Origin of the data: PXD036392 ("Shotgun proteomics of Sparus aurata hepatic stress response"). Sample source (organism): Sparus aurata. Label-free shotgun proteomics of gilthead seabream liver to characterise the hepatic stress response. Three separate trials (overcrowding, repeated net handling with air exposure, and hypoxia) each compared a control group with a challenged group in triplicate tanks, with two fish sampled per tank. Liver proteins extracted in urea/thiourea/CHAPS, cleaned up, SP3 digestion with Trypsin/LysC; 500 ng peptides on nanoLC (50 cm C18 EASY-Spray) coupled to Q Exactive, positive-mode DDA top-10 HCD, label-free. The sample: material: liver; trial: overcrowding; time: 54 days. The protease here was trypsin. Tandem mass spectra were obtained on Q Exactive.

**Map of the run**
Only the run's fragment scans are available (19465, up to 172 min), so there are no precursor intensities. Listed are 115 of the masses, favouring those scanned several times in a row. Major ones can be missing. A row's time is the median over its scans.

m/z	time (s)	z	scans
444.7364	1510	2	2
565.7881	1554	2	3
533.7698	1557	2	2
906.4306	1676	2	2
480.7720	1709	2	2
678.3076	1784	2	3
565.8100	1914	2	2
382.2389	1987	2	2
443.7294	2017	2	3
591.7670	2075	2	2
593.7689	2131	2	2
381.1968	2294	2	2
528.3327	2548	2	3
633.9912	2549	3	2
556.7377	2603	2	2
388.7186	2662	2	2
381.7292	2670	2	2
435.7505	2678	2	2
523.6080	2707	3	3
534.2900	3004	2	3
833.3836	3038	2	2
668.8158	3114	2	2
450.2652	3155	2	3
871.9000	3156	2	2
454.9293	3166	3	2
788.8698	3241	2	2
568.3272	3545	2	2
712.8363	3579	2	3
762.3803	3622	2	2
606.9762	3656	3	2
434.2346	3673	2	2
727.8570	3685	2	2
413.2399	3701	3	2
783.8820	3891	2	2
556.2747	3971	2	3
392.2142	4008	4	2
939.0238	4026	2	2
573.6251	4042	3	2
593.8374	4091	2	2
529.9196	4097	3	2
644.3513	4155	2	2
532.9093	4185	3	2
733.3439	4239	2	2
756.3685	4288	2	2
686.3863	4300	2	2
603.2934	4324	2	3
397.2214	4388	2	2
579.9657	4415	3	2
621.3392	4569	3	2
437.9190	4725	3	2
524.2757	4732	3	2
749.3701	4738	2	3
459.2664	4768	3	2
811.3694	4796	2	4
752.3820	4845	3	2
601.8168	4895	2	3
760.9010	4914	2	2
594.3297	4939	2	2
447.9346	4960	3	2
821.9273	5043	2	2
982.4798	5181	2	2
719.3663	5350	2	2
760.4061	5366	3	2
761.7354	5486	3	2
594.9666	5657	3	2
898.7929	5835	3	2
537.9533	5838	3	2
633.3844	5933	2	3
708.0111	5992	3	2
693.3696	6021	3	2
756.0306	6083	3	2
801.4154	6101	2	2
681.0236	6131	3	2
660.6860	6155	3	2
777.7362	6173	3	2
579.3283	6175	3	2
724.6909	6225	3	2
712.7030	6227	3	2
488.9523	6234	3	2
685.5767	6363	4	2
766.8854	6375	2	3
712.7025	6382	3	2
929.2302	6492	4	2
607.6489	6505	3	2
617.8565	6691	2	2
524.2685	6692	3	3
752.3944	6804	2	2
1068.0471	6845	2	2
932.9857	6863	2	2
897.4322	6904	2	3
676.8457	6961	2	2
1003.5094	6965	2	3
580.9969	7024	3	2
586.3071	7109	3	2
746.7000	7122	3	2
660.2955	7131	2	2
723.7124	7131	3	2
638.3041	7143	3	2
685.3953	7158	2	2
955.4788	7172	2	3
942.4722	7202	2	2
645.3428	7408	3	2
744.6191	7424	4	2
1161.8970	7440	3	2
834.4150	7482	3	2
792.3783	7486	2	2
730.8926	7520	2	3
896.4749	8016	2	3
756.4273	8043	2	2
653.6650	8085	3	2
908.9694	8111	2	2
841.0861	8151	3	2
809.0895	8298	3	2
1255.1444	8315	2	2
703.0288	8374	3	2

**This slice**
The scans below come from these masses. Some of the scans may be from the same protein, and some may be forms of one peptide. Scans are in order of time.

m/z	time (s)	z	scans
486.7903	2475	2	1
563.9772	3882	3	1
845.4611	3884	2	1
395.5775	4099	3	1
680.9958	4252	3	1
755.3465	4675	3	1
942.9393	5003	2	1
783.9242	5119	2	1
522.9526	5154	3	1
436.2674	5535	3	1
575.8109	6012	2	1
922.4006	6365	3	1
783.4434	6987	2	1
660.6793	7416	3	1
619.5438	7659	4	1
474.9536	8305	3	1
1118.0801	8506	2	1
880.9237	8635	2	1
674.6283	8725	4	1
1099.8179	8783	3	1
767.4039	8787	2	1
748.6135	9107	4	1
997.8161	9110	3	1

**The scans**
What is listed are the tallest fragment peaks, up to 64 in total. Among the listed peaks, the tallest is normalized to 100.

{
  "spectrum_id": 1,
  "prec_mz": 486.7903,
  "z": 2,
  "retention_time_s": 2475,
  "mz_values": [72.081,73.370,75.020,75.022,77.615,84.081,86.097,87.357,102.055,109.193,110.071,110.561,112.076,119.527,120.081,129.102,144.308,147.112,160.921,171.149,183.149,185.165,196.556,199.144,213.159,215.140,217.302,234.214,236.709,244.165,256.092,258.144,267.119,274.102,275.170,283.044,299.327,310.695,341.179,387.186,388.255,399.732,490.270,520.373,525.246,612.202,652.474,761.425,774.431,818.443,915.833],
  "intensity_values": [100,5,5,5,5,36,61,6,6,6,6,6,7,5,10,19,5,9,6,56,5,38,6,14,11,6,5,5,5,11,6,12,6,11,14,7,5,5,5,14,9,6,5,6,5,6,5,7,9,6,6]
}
Explained peaks: 147.112 y1 +K; 275.170 y2 +Q; 388.255 y3 +I; 774.431 y7; 199.144 b2 +VV; 129.102 y1-H2O; 258.144 y2-NH3; 171.149 a2; 256.092 int. GSE-H2O; 274.102 int. GSE; 387.186 int. GSEL; 72.081 immonium V; 84.081 immonium K-NH3; 86.097 immonium L/I; 102.055 immonium E
Assignment: VVGSELIQK - 0.55

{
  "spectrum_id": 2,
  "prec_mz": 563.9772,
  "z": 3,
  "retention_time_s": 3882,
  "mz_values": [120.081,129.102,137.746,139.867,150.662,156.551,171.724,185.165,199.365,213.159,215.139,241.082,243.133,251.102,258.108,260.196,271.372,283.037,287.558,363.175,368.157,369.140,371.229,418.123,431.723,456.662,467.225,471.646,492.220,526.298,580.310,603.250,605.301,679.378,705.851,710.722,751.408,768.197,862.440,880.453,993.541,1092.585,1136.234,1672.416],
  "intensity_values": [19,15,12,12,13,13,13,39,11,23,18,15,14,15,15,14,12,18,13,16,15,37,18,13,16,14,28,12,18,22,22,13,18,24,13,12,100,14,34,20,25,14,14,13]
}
Explained peaks: 260.196 y2 +LK; 526.298 y4 +HE; 751.408 y6 +PQ; 880.453 y7 +E; 993.541 y8 +L; 258.108 b2 +QE; 129.102 y1-H2O; 371.229 y3-H2O; 862.440 y7-H2O; 431.723 y7-H2O 2+; 241.082 b2-NH3; 368.157 b3-H2O; 369.140 b3-NH3; 467.225 b4-H2O; 580.310 b5-H2O; 679.378 b6-H2O; 185.165 int. VL-CO; 213.159 int. VL; 215.139 int. LE-CO; 243.133 int. LE; 363.175 int. PQH; 492.220 int. EPQH; 605.301 int. PQHEL
Assignment: QEQVLVLEPQHELK - 0.99

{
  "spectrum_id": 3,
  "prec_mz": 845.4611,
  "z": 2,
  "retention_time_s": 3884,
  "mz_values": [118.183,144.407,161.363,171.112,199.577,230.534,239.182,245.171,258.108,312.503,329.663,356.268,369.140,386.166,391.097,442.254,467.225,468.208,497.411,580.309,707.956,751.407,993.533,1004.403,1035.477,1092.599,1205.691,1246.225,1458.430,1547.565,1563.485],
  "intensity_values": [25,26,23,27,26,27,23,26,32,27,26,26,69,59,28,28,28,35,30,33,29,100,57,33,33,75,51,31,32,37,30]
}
The same neutral mass as scan 2, at another charge and at about the same time. Shared peaks include that scan's b2, y6 and y8.
Explained peaks: 751.407 y6; 993.533 y8 +LE; 1092.599 y9 +V; 1205.691 y10 +L; 258.108 b2 +QE; 386.166 b3 +Q; 369.140 b3-NH3; 467.225 b4-H2O; 468.208 b4-NH3; 580.309 b5-H2O
Assignment: QEQVLVLEPQHELK - 0.90

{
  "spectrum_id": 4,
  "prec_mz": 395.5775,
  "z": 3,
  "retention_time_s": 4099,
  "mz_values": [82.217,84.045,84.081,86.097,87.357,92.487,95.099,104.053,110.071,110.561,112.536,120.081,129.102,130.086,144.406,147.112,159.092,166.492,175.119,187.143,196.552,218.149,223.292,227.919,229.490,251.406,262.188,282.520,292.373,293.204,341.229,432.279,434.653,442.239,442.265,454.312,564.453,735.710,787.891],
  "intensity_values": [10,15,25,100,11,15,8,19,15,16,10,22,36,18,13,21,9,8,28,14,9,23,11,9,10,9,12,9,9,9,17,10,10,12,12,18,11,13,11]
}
Explained peaks: 147.112 y1 +K; 218.149 y2 +A; 432.279 y4 +TI; 341.229 b3 +ALR; 454.312 b4 +I; 129.102 y1-H2O; 130.086 y1-NH3; 84.081 immonium K-NH3; 86.097 immonium L/I; 104.053 immonium M
Assignment: ALRIPAMTIAK - 0.99

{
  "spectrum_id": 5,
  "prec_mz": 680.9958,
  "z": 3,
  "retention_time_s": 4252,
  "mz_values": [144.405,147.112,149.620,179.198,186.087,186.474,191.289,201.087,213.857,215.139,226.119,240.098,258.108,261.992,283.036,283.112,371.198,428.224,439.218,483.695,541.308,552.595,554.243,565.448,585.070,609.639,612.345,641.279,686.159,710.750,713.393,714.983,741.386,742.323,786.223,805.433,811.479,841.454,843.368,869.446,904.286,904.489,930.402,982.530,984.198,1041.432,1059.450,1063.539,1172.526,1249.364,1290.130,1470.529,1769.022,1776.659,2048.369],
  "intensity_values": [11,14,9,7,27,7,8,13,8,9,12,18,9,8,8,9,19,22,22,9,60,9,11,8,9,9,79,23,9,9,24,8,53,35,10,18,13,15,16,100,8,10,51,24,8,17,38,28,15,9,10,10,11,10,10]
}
Explained peaks: 147.112 y1 +K; 439.218 y3 +YE; 554.243 y4 +D; 641.279 y5 +S; 742.323 y6 +T; 843.368 y7 +T; 930.402 y8 +S; 1059.450 y9 +E; 1172.526 y10 +L; 428.224 b4; 541.308 b5 +I; 612.345 b6 +A; 741.386 b7 +E; 371.198 b7 2+; 869.446 b8 +Q; 982.530 b9 +L; 1041.432 y9-H2O; 713.393 a7; 841.454 a8; 201.087 int. AE; 240.098 int. EQ-H2O; 258.108 int. EQ
Assignment: RAAEIAEQLESTTSDYEK - 0.99

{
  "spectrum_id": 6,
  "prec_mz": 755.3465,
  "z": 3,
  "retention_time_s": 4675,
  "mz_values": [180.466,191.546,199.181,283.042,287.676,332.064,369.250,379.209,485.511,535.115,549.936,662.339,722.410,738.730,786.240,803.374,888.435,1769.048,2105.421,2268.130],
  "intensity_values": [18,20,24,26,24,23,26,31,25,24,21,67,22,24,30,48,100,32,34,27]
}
Explained peaks: 379.209 y3 +GFR; 662.339 y5 +PW; 888.435 y7 +PE; 803.374 b8
Assignment: GQHPPSAQVMNNDPEPWGFR - 0.60

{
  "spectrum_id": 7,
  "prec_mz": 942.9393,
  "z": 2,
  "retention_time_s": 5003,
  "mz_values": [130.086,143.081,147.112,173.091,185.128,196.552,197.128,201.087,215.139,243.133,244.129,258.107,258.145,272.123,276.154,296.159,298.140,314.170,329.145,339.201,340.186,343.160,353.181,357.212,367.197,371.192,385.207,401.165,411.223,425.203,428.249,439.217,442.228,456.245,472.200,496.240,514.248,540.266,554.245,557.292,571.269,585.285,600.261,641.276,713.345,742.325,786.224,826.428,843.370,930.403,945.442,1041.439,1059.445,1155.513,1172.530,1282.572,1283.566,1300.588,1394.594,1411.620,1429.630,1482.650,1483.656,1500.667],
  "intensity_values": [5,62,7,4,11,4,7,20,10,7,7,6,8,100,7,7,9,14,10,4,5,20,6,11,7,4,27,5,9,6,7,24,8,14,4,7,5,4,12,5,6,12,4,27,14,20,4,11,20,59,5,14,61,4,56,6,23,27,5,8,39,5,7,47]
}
Relative to scan 5, this peptide measures about 156.10 Da lighter. Shared peaks include that scan's y3, y4, y5, y6, y7, y8, y9 and y10. Moved by the same mass: scan 5's b4 to 272.123 (b3 here), b5 to 385.207 (b4 here), b6 to 456.245 (b5 here), b7 to 585.285 (b6 here), b8 to 713.345 (b7 here).
Explained peaks: 147.112 y1 +K; 276.154 y2 +E; 439.217 y3 +Y; 554.245 y4 +D; 641.276 y5 +S; 742.325 y6 +T; 843.370 y7 +T; 930.403 y8 +S; 1059.445 y9 +E; 1172.530 y10 +L; 1300.588 y11 +Q; 1429.630 y12 +E; 1500.667 y13 +A; 143.081 b2 +AA; 272.123 b3 +E; 385.207 b4 +I; 456.245 b5 +A; 585.285 b6 +E; 713.345 b7 +Q; 826.428 b8 +L; 130.086 y1-NH3; 258.145 y2-H2O; 1041.439 y9-H2O; 1282.572 y11-H2O; 1283.566 y11-NH3; 1411.620 y12-H2O; 1482.650 y13-H2O; 367.197 b4-H2O; 244.129 a3; 357.212 a4; 428.249 a5; 557.292 a6; 173.091 int. AE-CO; 185.128 int. IA; 201.087 int. AE; 215.139 int. EI-CO; 243.133 int. EI; 258.107 int. EQ; 296.159 int. AEI-H2O; 314.170 int. AEI; 329.145 int. AEQ; 353.181 int. EQL-H2O; 371.192 int. EQL; 442.228 int. IAEQ; 1483.656 y13-H2O M+1
Assignment: AAEIAEQLESTTSDYEK - 0.99

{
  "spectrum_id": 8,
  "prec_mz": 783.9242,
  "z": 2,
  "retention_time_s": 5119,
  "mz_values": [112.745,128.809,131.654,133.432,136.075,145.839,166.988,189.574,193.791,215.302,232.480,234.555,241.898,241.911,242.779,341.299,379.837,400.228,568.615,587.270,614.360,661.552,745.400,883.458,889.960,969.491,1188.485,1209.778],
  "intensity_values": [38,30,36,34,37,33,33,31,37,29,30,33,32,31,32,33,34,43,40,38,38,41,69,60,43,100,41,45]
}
Explained peaks: 400.228 y4; 614.360 y6 +LT; 745.400 y7 +M; 969.491 y9 +SH
Assignment: VGLTNISHMLTPAGR - 0.90

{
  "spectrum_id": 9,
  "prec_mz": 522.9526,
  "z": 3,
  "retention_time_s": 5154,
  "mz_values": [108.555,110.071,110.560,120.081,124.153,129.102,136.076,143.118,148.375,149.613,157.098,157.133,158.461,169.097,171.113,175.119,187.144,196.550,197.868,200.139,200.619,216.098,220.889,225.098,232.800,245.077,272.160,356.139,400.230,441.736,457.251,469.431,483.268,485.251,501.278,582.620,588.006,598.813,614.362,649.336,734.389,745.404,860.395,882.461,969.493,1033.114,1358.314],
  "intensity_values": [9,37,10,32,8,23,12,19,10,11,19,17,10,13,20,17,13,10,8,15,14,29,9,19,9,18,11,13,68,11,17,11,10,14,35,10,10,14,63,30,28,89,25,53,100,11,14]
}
Same neutral mass as scan 8, at another charge. Shared peaks include scan 8's y4, y6, y7 and y9.
Explained peaks: 175.119 y1 +R; 400.230 y4 +PAG; 200.619 y4 2+; 501.278 y5 +T; 614.362 y6 +L; 745.404 y7 +M; 882.461 y8 +H; 441.736 y8 2+; 969.493 y9 +S; 485.251 y9 2+; 598.813 y11 2+ +NI; 649.336 y12 2+ +T; 734.389 y14 2+ +GL; 157.098 b2 +VG; 483.268 y5-H2O; 129.102 a2; 143.118 int. GL-CO; 169.097 int. PA; 171.113 int. GL; 216.098 int. TN; 225.098 int. SH; 272.160 int. GLT; 356.139 int. SHM; 110.071 immonium H
Assignment: VGLTNISHMLTPAGR - 0.99

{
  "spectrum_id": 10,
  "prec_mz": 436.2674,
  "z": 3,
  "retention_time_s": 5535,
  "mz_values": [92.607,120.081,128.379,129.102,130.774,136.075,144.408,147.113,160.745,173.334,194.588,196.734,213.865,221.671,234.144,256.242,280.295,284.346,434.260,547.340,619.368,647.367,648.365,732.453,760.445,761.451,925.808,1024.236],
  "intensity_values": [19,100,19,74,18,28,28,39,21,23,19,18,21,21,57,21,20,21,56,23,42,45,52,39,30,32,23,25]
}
Explained peaks: 147.113 y1 +K; 234.144 y2 +S; 434.260 y4 +SI; 547.340 y5 +I; 647.367 b5; 760.445 b6 +L; 129.102 y1-H2O; 619.368 a5; 732.453 a6; 120.081 immonium F
Assignment: FVRPFLISISK - 0.99

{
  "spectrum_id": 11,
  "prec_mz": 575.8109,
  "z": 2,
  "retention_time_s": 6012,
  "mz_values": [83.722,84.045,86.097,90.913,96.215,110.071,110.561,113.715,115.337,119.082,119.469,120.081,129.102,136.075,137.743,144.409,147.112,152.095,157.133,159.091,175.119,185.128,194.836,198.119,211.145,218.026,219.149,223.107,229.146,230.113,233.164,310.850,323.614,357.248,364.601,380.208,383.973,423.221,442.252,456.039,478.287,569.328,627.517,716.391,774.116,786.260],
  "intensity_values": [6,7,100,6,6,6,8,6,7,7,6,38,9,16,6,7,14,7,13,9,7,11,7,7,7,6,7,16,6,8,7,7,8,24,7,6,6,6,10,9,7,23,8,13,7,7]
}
Explained peaks: 147.112 y1 +K; 357.248 y3 +PL; 569.328 y5 +PD; 716.391 y6 +F; 185.128 b2 +LA; 129.102 y1-H2O; 157.133 a2; 211.145 int. PL; 423.221 int. PDPL; 86.097 immonium L/I; 120.081 immonium F; 136.075 immonium Y
Assignment: LASYFPDPLK - 0.99

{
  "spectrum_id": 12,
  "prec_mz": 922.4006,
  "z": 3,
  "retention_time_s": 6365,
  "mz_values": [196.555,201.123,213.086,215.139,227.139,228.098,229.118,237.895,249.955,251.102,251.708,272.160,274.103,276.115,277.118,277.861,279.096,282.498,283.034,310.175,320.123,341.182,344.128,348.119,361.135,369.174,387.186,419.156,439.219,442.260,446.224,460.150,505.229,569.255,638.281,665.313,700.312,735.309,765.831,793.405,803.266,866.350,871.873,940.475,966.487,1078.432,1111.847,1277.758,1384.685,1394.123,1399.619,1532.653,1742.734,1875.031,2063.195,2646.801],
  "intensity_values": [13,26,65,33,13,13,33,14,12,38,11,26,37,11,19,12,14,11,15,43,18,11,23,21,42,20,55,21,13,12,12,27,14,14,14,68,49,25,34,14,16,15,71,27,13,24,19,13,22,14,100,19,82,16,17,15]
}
Explained peaks: 310.175 y2 +YK; 439.219 y3 +E; 665.313 y5 +PE; 793.405 y6 +K; 940.475 y7 +F; 1399.619 y11; 700.312 y11 2+; 765.831 y12 2+ +M; 1742.734 y14 +PD; 871.873 y14 2+; 272.160 b3 +SAL; 387.186 b4 +D; 369.174 b4-H2O; 1532.653 b15-H2O; 201.123 int. LD-CO; 213.086 int. PD; 229.118 int. LD; 251.102 int. YS; 274.103 int. SAD; 279.096 int. DY; 344.128 int. PDM; 361.135 int. SSAD; 460.150 int. PSC(+57.02)D; 735.309 int. PSC(+57.02)DFK
Assignment: SALDYSSADIPDMPSC(+57.02)DFKPEEYK - 0.90

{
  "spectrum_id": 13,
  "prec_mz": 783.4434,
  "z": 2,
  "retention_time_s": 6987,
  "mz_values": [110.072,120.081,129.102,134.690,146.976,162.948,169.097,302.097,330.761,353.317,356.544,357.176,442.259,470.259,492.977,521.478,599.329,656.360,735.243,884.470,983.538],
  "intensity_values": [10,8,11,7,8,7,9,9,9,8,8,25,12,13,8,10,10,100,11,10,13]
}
Explained peaks: 656.360 y6; 884.470 y8 +LD; 983.538 y9 +V; 357.176 b3 +LDQ; 470.259 b4 +I; 129.102 y1-H2O
Assignment: LDQILVLDPPSDLK - 0.90

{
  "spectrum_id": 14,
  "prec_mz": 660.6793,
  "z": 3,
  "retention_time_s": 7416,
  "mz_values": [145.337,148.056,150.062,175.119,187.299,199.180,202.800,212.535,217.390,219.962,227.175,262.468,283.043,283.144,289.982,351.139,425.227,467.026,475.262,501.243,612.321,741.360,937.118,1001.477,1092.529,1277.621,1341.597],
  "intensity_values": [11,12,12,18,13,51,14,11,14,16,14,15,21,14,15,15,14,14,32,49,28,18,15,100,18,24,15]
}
Explained peaks: 175.119 y1 +R; 475.262 y5; 612.321 y6 +H; 741.360 y7 +E; 1001.477 y9 +PY; 501.243 y9 2+; 1277.621 y11 +YL; 227.175 b2 +LL; 199.180 a2
Assignment: LLSELFYLPYEHGATAR - 0.90

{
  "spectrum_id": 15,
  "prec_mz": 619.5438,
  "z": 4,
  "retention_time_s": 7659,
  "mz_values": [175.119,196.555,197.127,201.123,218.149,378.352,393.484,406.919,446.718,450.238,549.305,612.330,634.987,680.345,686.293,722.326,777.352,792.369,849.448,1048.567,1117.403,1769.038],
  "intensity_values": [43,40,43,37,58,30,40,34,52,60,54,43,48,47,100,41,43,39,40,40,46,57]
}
Explained peaks: 218.149 y2 +AK; 450.238 y4 +TM; 549.305 y5 +V; 680.345 y6 +M; 446.718 y8 2+ +PD; 686.293 b12 2+; 792.369 b14 2+ +VI; 201.123 y2-NH3; 777.352 y7-H2O
Assignment: TGTHFWGFQGHDVIPDMVTMAK - 0.90

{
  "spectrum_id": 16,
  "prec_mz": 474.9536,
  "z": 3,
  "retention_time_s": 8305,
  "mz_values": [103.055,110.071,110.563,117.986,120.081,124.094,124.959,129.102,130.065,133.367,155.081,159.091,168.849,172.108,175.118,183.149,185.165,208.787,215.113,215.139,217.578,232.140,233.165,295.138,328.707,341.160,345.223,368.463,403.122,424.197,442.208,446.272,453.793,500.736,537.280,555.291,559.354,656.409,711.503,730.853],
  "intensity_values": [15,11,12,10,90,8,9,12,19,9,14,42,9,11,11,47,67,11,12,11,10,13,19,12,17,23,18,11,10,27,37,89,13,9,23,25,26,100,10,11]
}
Explained peaks: 175.118 y1 +R; 232.140 y2 +G; 345.223 y3 +I; 446.272 y4 +T; 559.354 y5 +I; 656.409 y6 +P; 328.707 y6 2+; 215.113 y2-NH3; 185.165 a2; 155.081 int. PG; 215.139 int. TL; 341.160 int. PGW; 442.208 int. PGWT; 555.291 int. PGWTL; 159.091 immonium W
Assignment: LVPGWTLPITIGR - 0.99

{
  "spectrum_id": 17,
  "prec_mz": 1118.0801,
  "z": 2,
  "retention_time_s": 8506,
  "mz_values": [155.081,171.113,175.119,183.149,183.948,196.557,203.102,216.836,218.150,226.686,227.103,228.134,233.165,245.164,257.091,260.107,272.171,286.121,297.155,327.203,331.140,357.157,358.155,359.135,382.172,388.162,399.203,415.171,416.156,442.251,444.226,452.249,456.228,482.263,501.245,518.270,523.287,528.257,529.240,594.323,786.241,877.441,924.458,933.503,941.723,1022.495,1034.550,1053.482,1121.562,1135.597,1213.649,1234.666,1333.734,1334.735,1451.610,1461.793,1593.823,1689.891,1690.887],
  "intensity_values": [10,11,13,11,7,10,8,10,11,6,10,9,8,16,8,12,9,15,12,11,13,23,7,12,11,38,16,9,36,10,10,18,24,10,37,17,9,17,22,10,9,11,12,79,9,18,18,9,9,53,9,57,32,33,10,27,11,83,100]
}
Explained peaks: 218.150 y2 +AK; 452.249 y4 +SF; 523.287 y5 +A; 594.323 y6 +A; 933.503 y9 +PEI; 1034.550 y10 +T; 1135.597 y11 +T; 1234.666 y12 +V; 1333.734 y13 +V; 1461.793 y15 +GA; 1689.891 y17 +PM; 171.113 b2 +GI; 228.134 b3 +G; 382.172 b5-NH3; 528.257 b6-H2O; 529.240 b6-NH3; 203.102 int. TT; 227.103 int. PE; 260.107 int. MGA; 286.121 int. PMG; 327.203 int. GAVV; 357.157 int. PMGA; 456.228 int. PMGAV; 482.263 int. PEIAA; 1334.735 y13 M+1; 1690.887 y17 M+1
Assignment: GIGNGFPMGAVVTTPEIAASFAK - 0.99

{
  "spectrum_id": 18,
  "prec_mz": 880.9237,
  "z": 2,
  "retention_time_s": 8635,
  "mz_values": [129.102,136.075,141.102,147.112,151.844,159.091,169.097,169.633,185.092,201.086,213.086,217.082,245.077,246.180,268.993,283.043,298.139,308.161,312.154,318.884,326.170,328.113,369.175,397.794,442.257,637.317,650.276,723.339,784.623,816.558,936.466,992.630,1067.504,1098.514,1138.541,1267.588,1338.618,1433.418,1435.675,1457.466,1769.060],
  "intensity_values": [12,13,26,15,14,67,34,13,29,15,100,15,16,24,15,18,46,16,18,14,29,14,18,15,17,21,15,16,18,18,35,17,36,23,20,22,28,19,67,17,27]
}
Explained peaks: 147.112 y1 +K; 246.180 y2 +V; 637.317 y5 +FED; 936.466 y8 +GEI; 1067.504 y9 +M; 1138.541 y10 +A; 1267.588 y11 +E; 1338.618 y12 +A; 1435.675 y13 +P; 213.086 b2 +DP; 326.170 b3 +L; 129.102 y1-H2O; 308.161 b3-H2O; 185.092 a2; 141.102 int. PA-CO; 169.097 int. PA; 201.086 int. AE; 217.082 int. ED-CO; 245.077 int. ED; 298.139 int. PAE; 369.175 int. PAEA
Assignment: DPLPAEAMGEIFEDVK - 0.99

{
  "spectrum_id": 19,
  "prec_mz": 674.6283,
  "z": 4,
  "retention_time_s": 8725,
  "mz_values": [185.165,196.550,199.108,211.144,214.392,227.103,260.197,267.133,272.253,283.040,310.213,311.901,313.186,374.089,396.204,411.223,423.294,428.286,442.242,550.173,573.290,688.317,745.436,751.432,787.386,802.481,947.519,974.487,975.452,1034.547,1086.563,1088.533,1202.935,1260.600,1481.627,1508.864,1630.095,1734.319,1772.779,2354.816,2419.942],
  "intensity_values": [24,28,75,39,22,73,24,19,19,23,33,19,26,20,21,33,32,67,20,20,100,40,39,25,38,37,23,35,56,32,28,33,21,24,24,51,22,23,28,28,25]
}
Explained peaks: 573.290 y4; 688.317 y5 +D; 787.386 y6 +V; 1086.563 y9 +LSV; 1508.864 y13; 227.103 b2 +PE; 411.223 b4 +LA; 199.108 a2; 310.213 int. PLV; 313.186 int. NVV
Assignment: PELAVENVVVHPLVLLSVVDHFNR - 0.90
Apparently also in the isolation window: DGFREVVGDLMFNIPAIK (3+), giving 260.197 y2; 428.286 y4; 802.481 y7; 975.452 b9; 1088.533 b10

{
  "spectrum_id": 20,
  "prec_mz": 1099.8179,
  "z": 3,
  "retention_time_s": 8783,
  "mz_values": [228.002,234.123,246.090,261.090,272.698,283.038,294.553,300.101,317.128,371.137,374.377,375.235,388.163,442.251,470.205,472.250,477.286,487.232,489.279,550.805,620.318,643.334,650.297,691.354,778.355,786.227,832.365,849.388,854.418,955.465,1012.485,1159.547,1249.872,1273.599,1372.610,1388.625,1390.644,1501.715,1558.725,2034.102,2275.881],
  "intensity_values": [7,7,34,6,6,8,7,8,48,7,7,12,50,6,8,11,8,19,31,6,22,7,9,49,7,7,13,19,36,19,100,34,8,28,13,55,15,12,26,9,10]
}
Explained peaks: 375.235 y3 +SLR; 489.279 y4 +N; 620.318 y5 +M; 691.354 y6 +A; 854.418 y7 +Y; 955.465 y8 +T; 1012.485 y9 +G; 1159.547 y10 +F; 1273.599 y11 +N; 1388.625 y12 +D; 1501.715 y13 +I; 1558.725 y14 +G; 246.090 b2 +NM; 317.128 b3 +A; 388.163 b4 +A; 487.232 b5 +V; 650.297 b6 +Y; 778.355 b7 +Q; 849.388 b8 +A; 472.250 y4-NH3; 300.101 b3-NH3; 371.137 b4-NH3; 470.205 b5-NH3; 832.365 b8-NH3; 261.090 int. ME
Assignment: NMAAVYQAMMEAGQDQGIDNFGTYAMNSLR - 0.99

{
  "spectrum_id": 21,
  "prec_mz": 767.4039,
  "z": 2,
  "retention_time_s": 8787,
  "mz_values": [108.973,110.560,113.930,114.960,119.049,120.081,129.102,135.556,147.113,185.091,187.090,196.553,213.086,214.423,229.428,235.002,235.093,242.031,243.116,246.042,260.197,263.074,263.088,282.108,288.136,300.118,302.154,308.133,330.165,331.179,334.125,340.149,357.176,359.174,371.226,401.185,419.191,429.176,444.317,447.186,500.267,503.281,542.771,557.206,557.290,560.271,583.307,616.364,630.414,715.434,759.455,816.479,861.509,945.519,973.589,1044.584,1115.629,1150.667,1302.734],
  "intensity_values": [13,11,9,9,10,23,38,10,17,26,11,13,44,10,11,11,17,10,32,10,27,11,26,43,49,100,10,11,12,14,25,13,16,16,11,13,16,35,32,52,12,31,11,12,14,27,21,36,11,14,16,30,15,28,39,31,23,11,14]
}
Explained peaks: 147.113 y1 +K; 260.197 y2 +L; 503.281 y4 +NE; 616.364 y5 +I; 715.434 y6 +V; 816.479 y7 +T; 945.519 y8 +E; 1044.584 y9 +V; 1115.629 y10 +A; 288.136 b3 +GVM; 371.226 y3-H2O; 129.102 a2; 302.154 int. MAV; 330.165 int. VET; 334.125 int. MMA; 357.176 int. INE
Assignment: GVMMAVETVINELK - 0.99

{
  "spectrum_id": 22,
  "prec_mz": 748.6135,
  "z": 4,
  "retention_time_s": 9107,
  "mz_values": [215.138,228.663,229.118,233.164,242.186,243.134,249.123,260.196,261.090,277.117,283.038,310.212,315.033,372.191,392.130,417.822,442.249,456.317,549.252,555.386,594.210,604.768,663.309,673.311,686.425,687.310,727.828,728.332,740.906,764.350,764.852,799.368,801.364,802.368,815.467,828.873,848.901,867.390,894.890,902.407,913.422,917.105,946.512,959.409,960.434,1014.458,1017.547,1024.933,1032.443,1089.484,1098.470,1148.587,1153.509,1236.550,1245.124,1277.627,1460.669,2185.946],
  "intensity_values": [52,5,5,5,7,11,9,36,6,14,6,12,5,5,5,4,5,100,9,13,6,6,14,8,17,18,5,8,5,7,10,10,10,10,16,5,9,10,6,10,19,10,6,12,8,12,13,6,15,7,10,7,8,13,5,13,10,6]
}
Explained peaks: 260.196 y2 +LK; 456.317 y4 +PV; 228.663 y4 2+; 555.386 y5 +V; 686.425 y6 +M; 815.467 y7 +E; 946.512 y8 +M; 1017.547 y9 +A; 1148.587 y10 +M; 1277.627 y11 +E; 917.105 y23 3+; 243.134 b2 +EL; 1153.509 b19 2+; 242.186 y2-H2O; 372.191 b3-H2O; 1460.669 b12-H2O; 799.368 b13-H2O 2+; 848.901 b14-H2O 2+; 913.422 b15-H2O 2+; 1014.458 b17-H2O 2+; 215.138 a2; 229.118 int. DL; 249.123 int. FE-CO; 261.090 int. ME; 277.117 int. FE; 310.212 int. PVL; 392.130 int. MEM
Assignment: ELFESDLDRIMEHVEMAMEMVPVLK - 0.90

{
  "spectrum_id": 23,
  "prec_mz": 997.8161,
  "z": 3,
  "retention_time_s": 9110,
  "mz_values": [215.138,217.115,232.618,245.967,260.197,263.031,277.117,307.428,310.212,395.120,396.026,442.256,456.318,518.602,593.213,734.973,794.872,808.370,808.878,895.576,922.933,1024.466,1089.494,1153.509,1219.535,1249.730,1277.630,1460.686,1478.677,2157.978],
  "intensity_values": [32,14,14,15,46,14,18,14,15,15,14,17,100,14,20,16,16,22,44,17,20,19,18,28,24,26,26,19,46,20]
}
The same neutral mass as scan 22, at another charge and at about the same time. Shared peaks include scan 22's b19 2+, y2, y4 and y11.
Explained peaks: 260.197 y2 +LK; 456.318 y4 +PV; 1277.630 y11; 1478.677 b12; 808.370 b13 2+ +H; 1153.509 b19 2+; 215.138 a2; 277.117 int. FE; 310.212 int. PVL
Assignment: ELFESDLDRIMEHVEMAMEMVPVLK - 0.90

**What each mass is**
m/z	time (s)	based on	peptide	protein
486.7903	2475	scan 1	VVGSELIQK (uncertain)	PSMC1, if the peptide is right
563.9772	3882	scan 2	QEQVLVLEPQHELK	VAPB
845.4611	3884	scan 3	QEQVLVLEPQHELK	VAPB
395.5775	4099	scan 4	ALRIPAMTIAK	HSPD1
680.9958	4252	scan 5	RAAEIAEQLESTTSDYEK	HSPD1
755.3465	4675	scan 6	GQHPPSAQVMNNDPEPWGFR (uncertain)	ogal, if the peptide is right
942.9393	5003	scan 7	AAEIAEQLESTTSDYEK	HSPD1
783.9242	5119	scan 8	VGLTNISHMLTPAGR	DMGDH
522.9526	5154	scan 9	VGLTNISHMLTPAGR	DMGDH
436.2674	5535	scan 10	FVRPFLISISK	PSMD11
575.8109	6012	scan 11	LASYFPDPLK	AGXT2
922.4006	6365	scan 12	SALDYSSADIPDMPSC(+57.02)DFKPEEYK	AGXT2
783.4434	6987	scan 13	LDQILVLDPPSDLK	VAPA
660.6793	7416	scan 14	LLSELFYLPYEHGATAR	ogal
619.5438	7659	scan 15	TGTHFWGFQGHDVIPDMVTMAK	AGXT2
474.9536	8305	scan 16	LVPGWTLPITIGR	IDH2
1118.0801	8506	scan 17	GIGNGFPMGAVVTTPEIAASFAK	AGXT2
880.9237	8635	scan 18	DPLPAEAMGEIFEDVK	AGXT2
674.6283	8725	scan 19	PELAVENVVVHPLVLLSVVDHFNR	PSMD7
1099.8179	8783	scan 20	NMAAVYQAMMEAGQDQGIDNFGTYAMNSLR	DMGDH
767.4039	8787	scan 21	GVMMAVETVINELK	HSPD1
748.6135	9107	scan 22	ELFESDLDRIMEHVEMAMEMVPVLK	DMGDH
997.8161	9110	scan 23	ELFESDLDRIMEHVEMAMEMVPVLK	DMGDH

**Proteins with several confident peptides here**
- Scans 4, 5, 7 and 21: 4 peptides of 60 kDa heat shock protein, mitochondrial (HSPD1, A0A671YK64). These scans cover residues 143-156, 370-387 and 471-481 of its 579 residues.
- Scans 8, 9, 20, 22 and 23: 3 peptides of Dimethylglycine dehydrogenase, mitochondrial (DMGDH, A0A671VKX2). These scans cover residues 341-365, 567-581 and 695-724 of its 870 residues.
- Scans 11, 12, 15, 17 and 18: 5 peptides of Alanine--glyoxylate aminotransferase 2, mitochondrial (AGXT2, A0A671W0F8). These scans cover residues 39-62, 158-167, 334-378 and 454-469 of its 516 residues.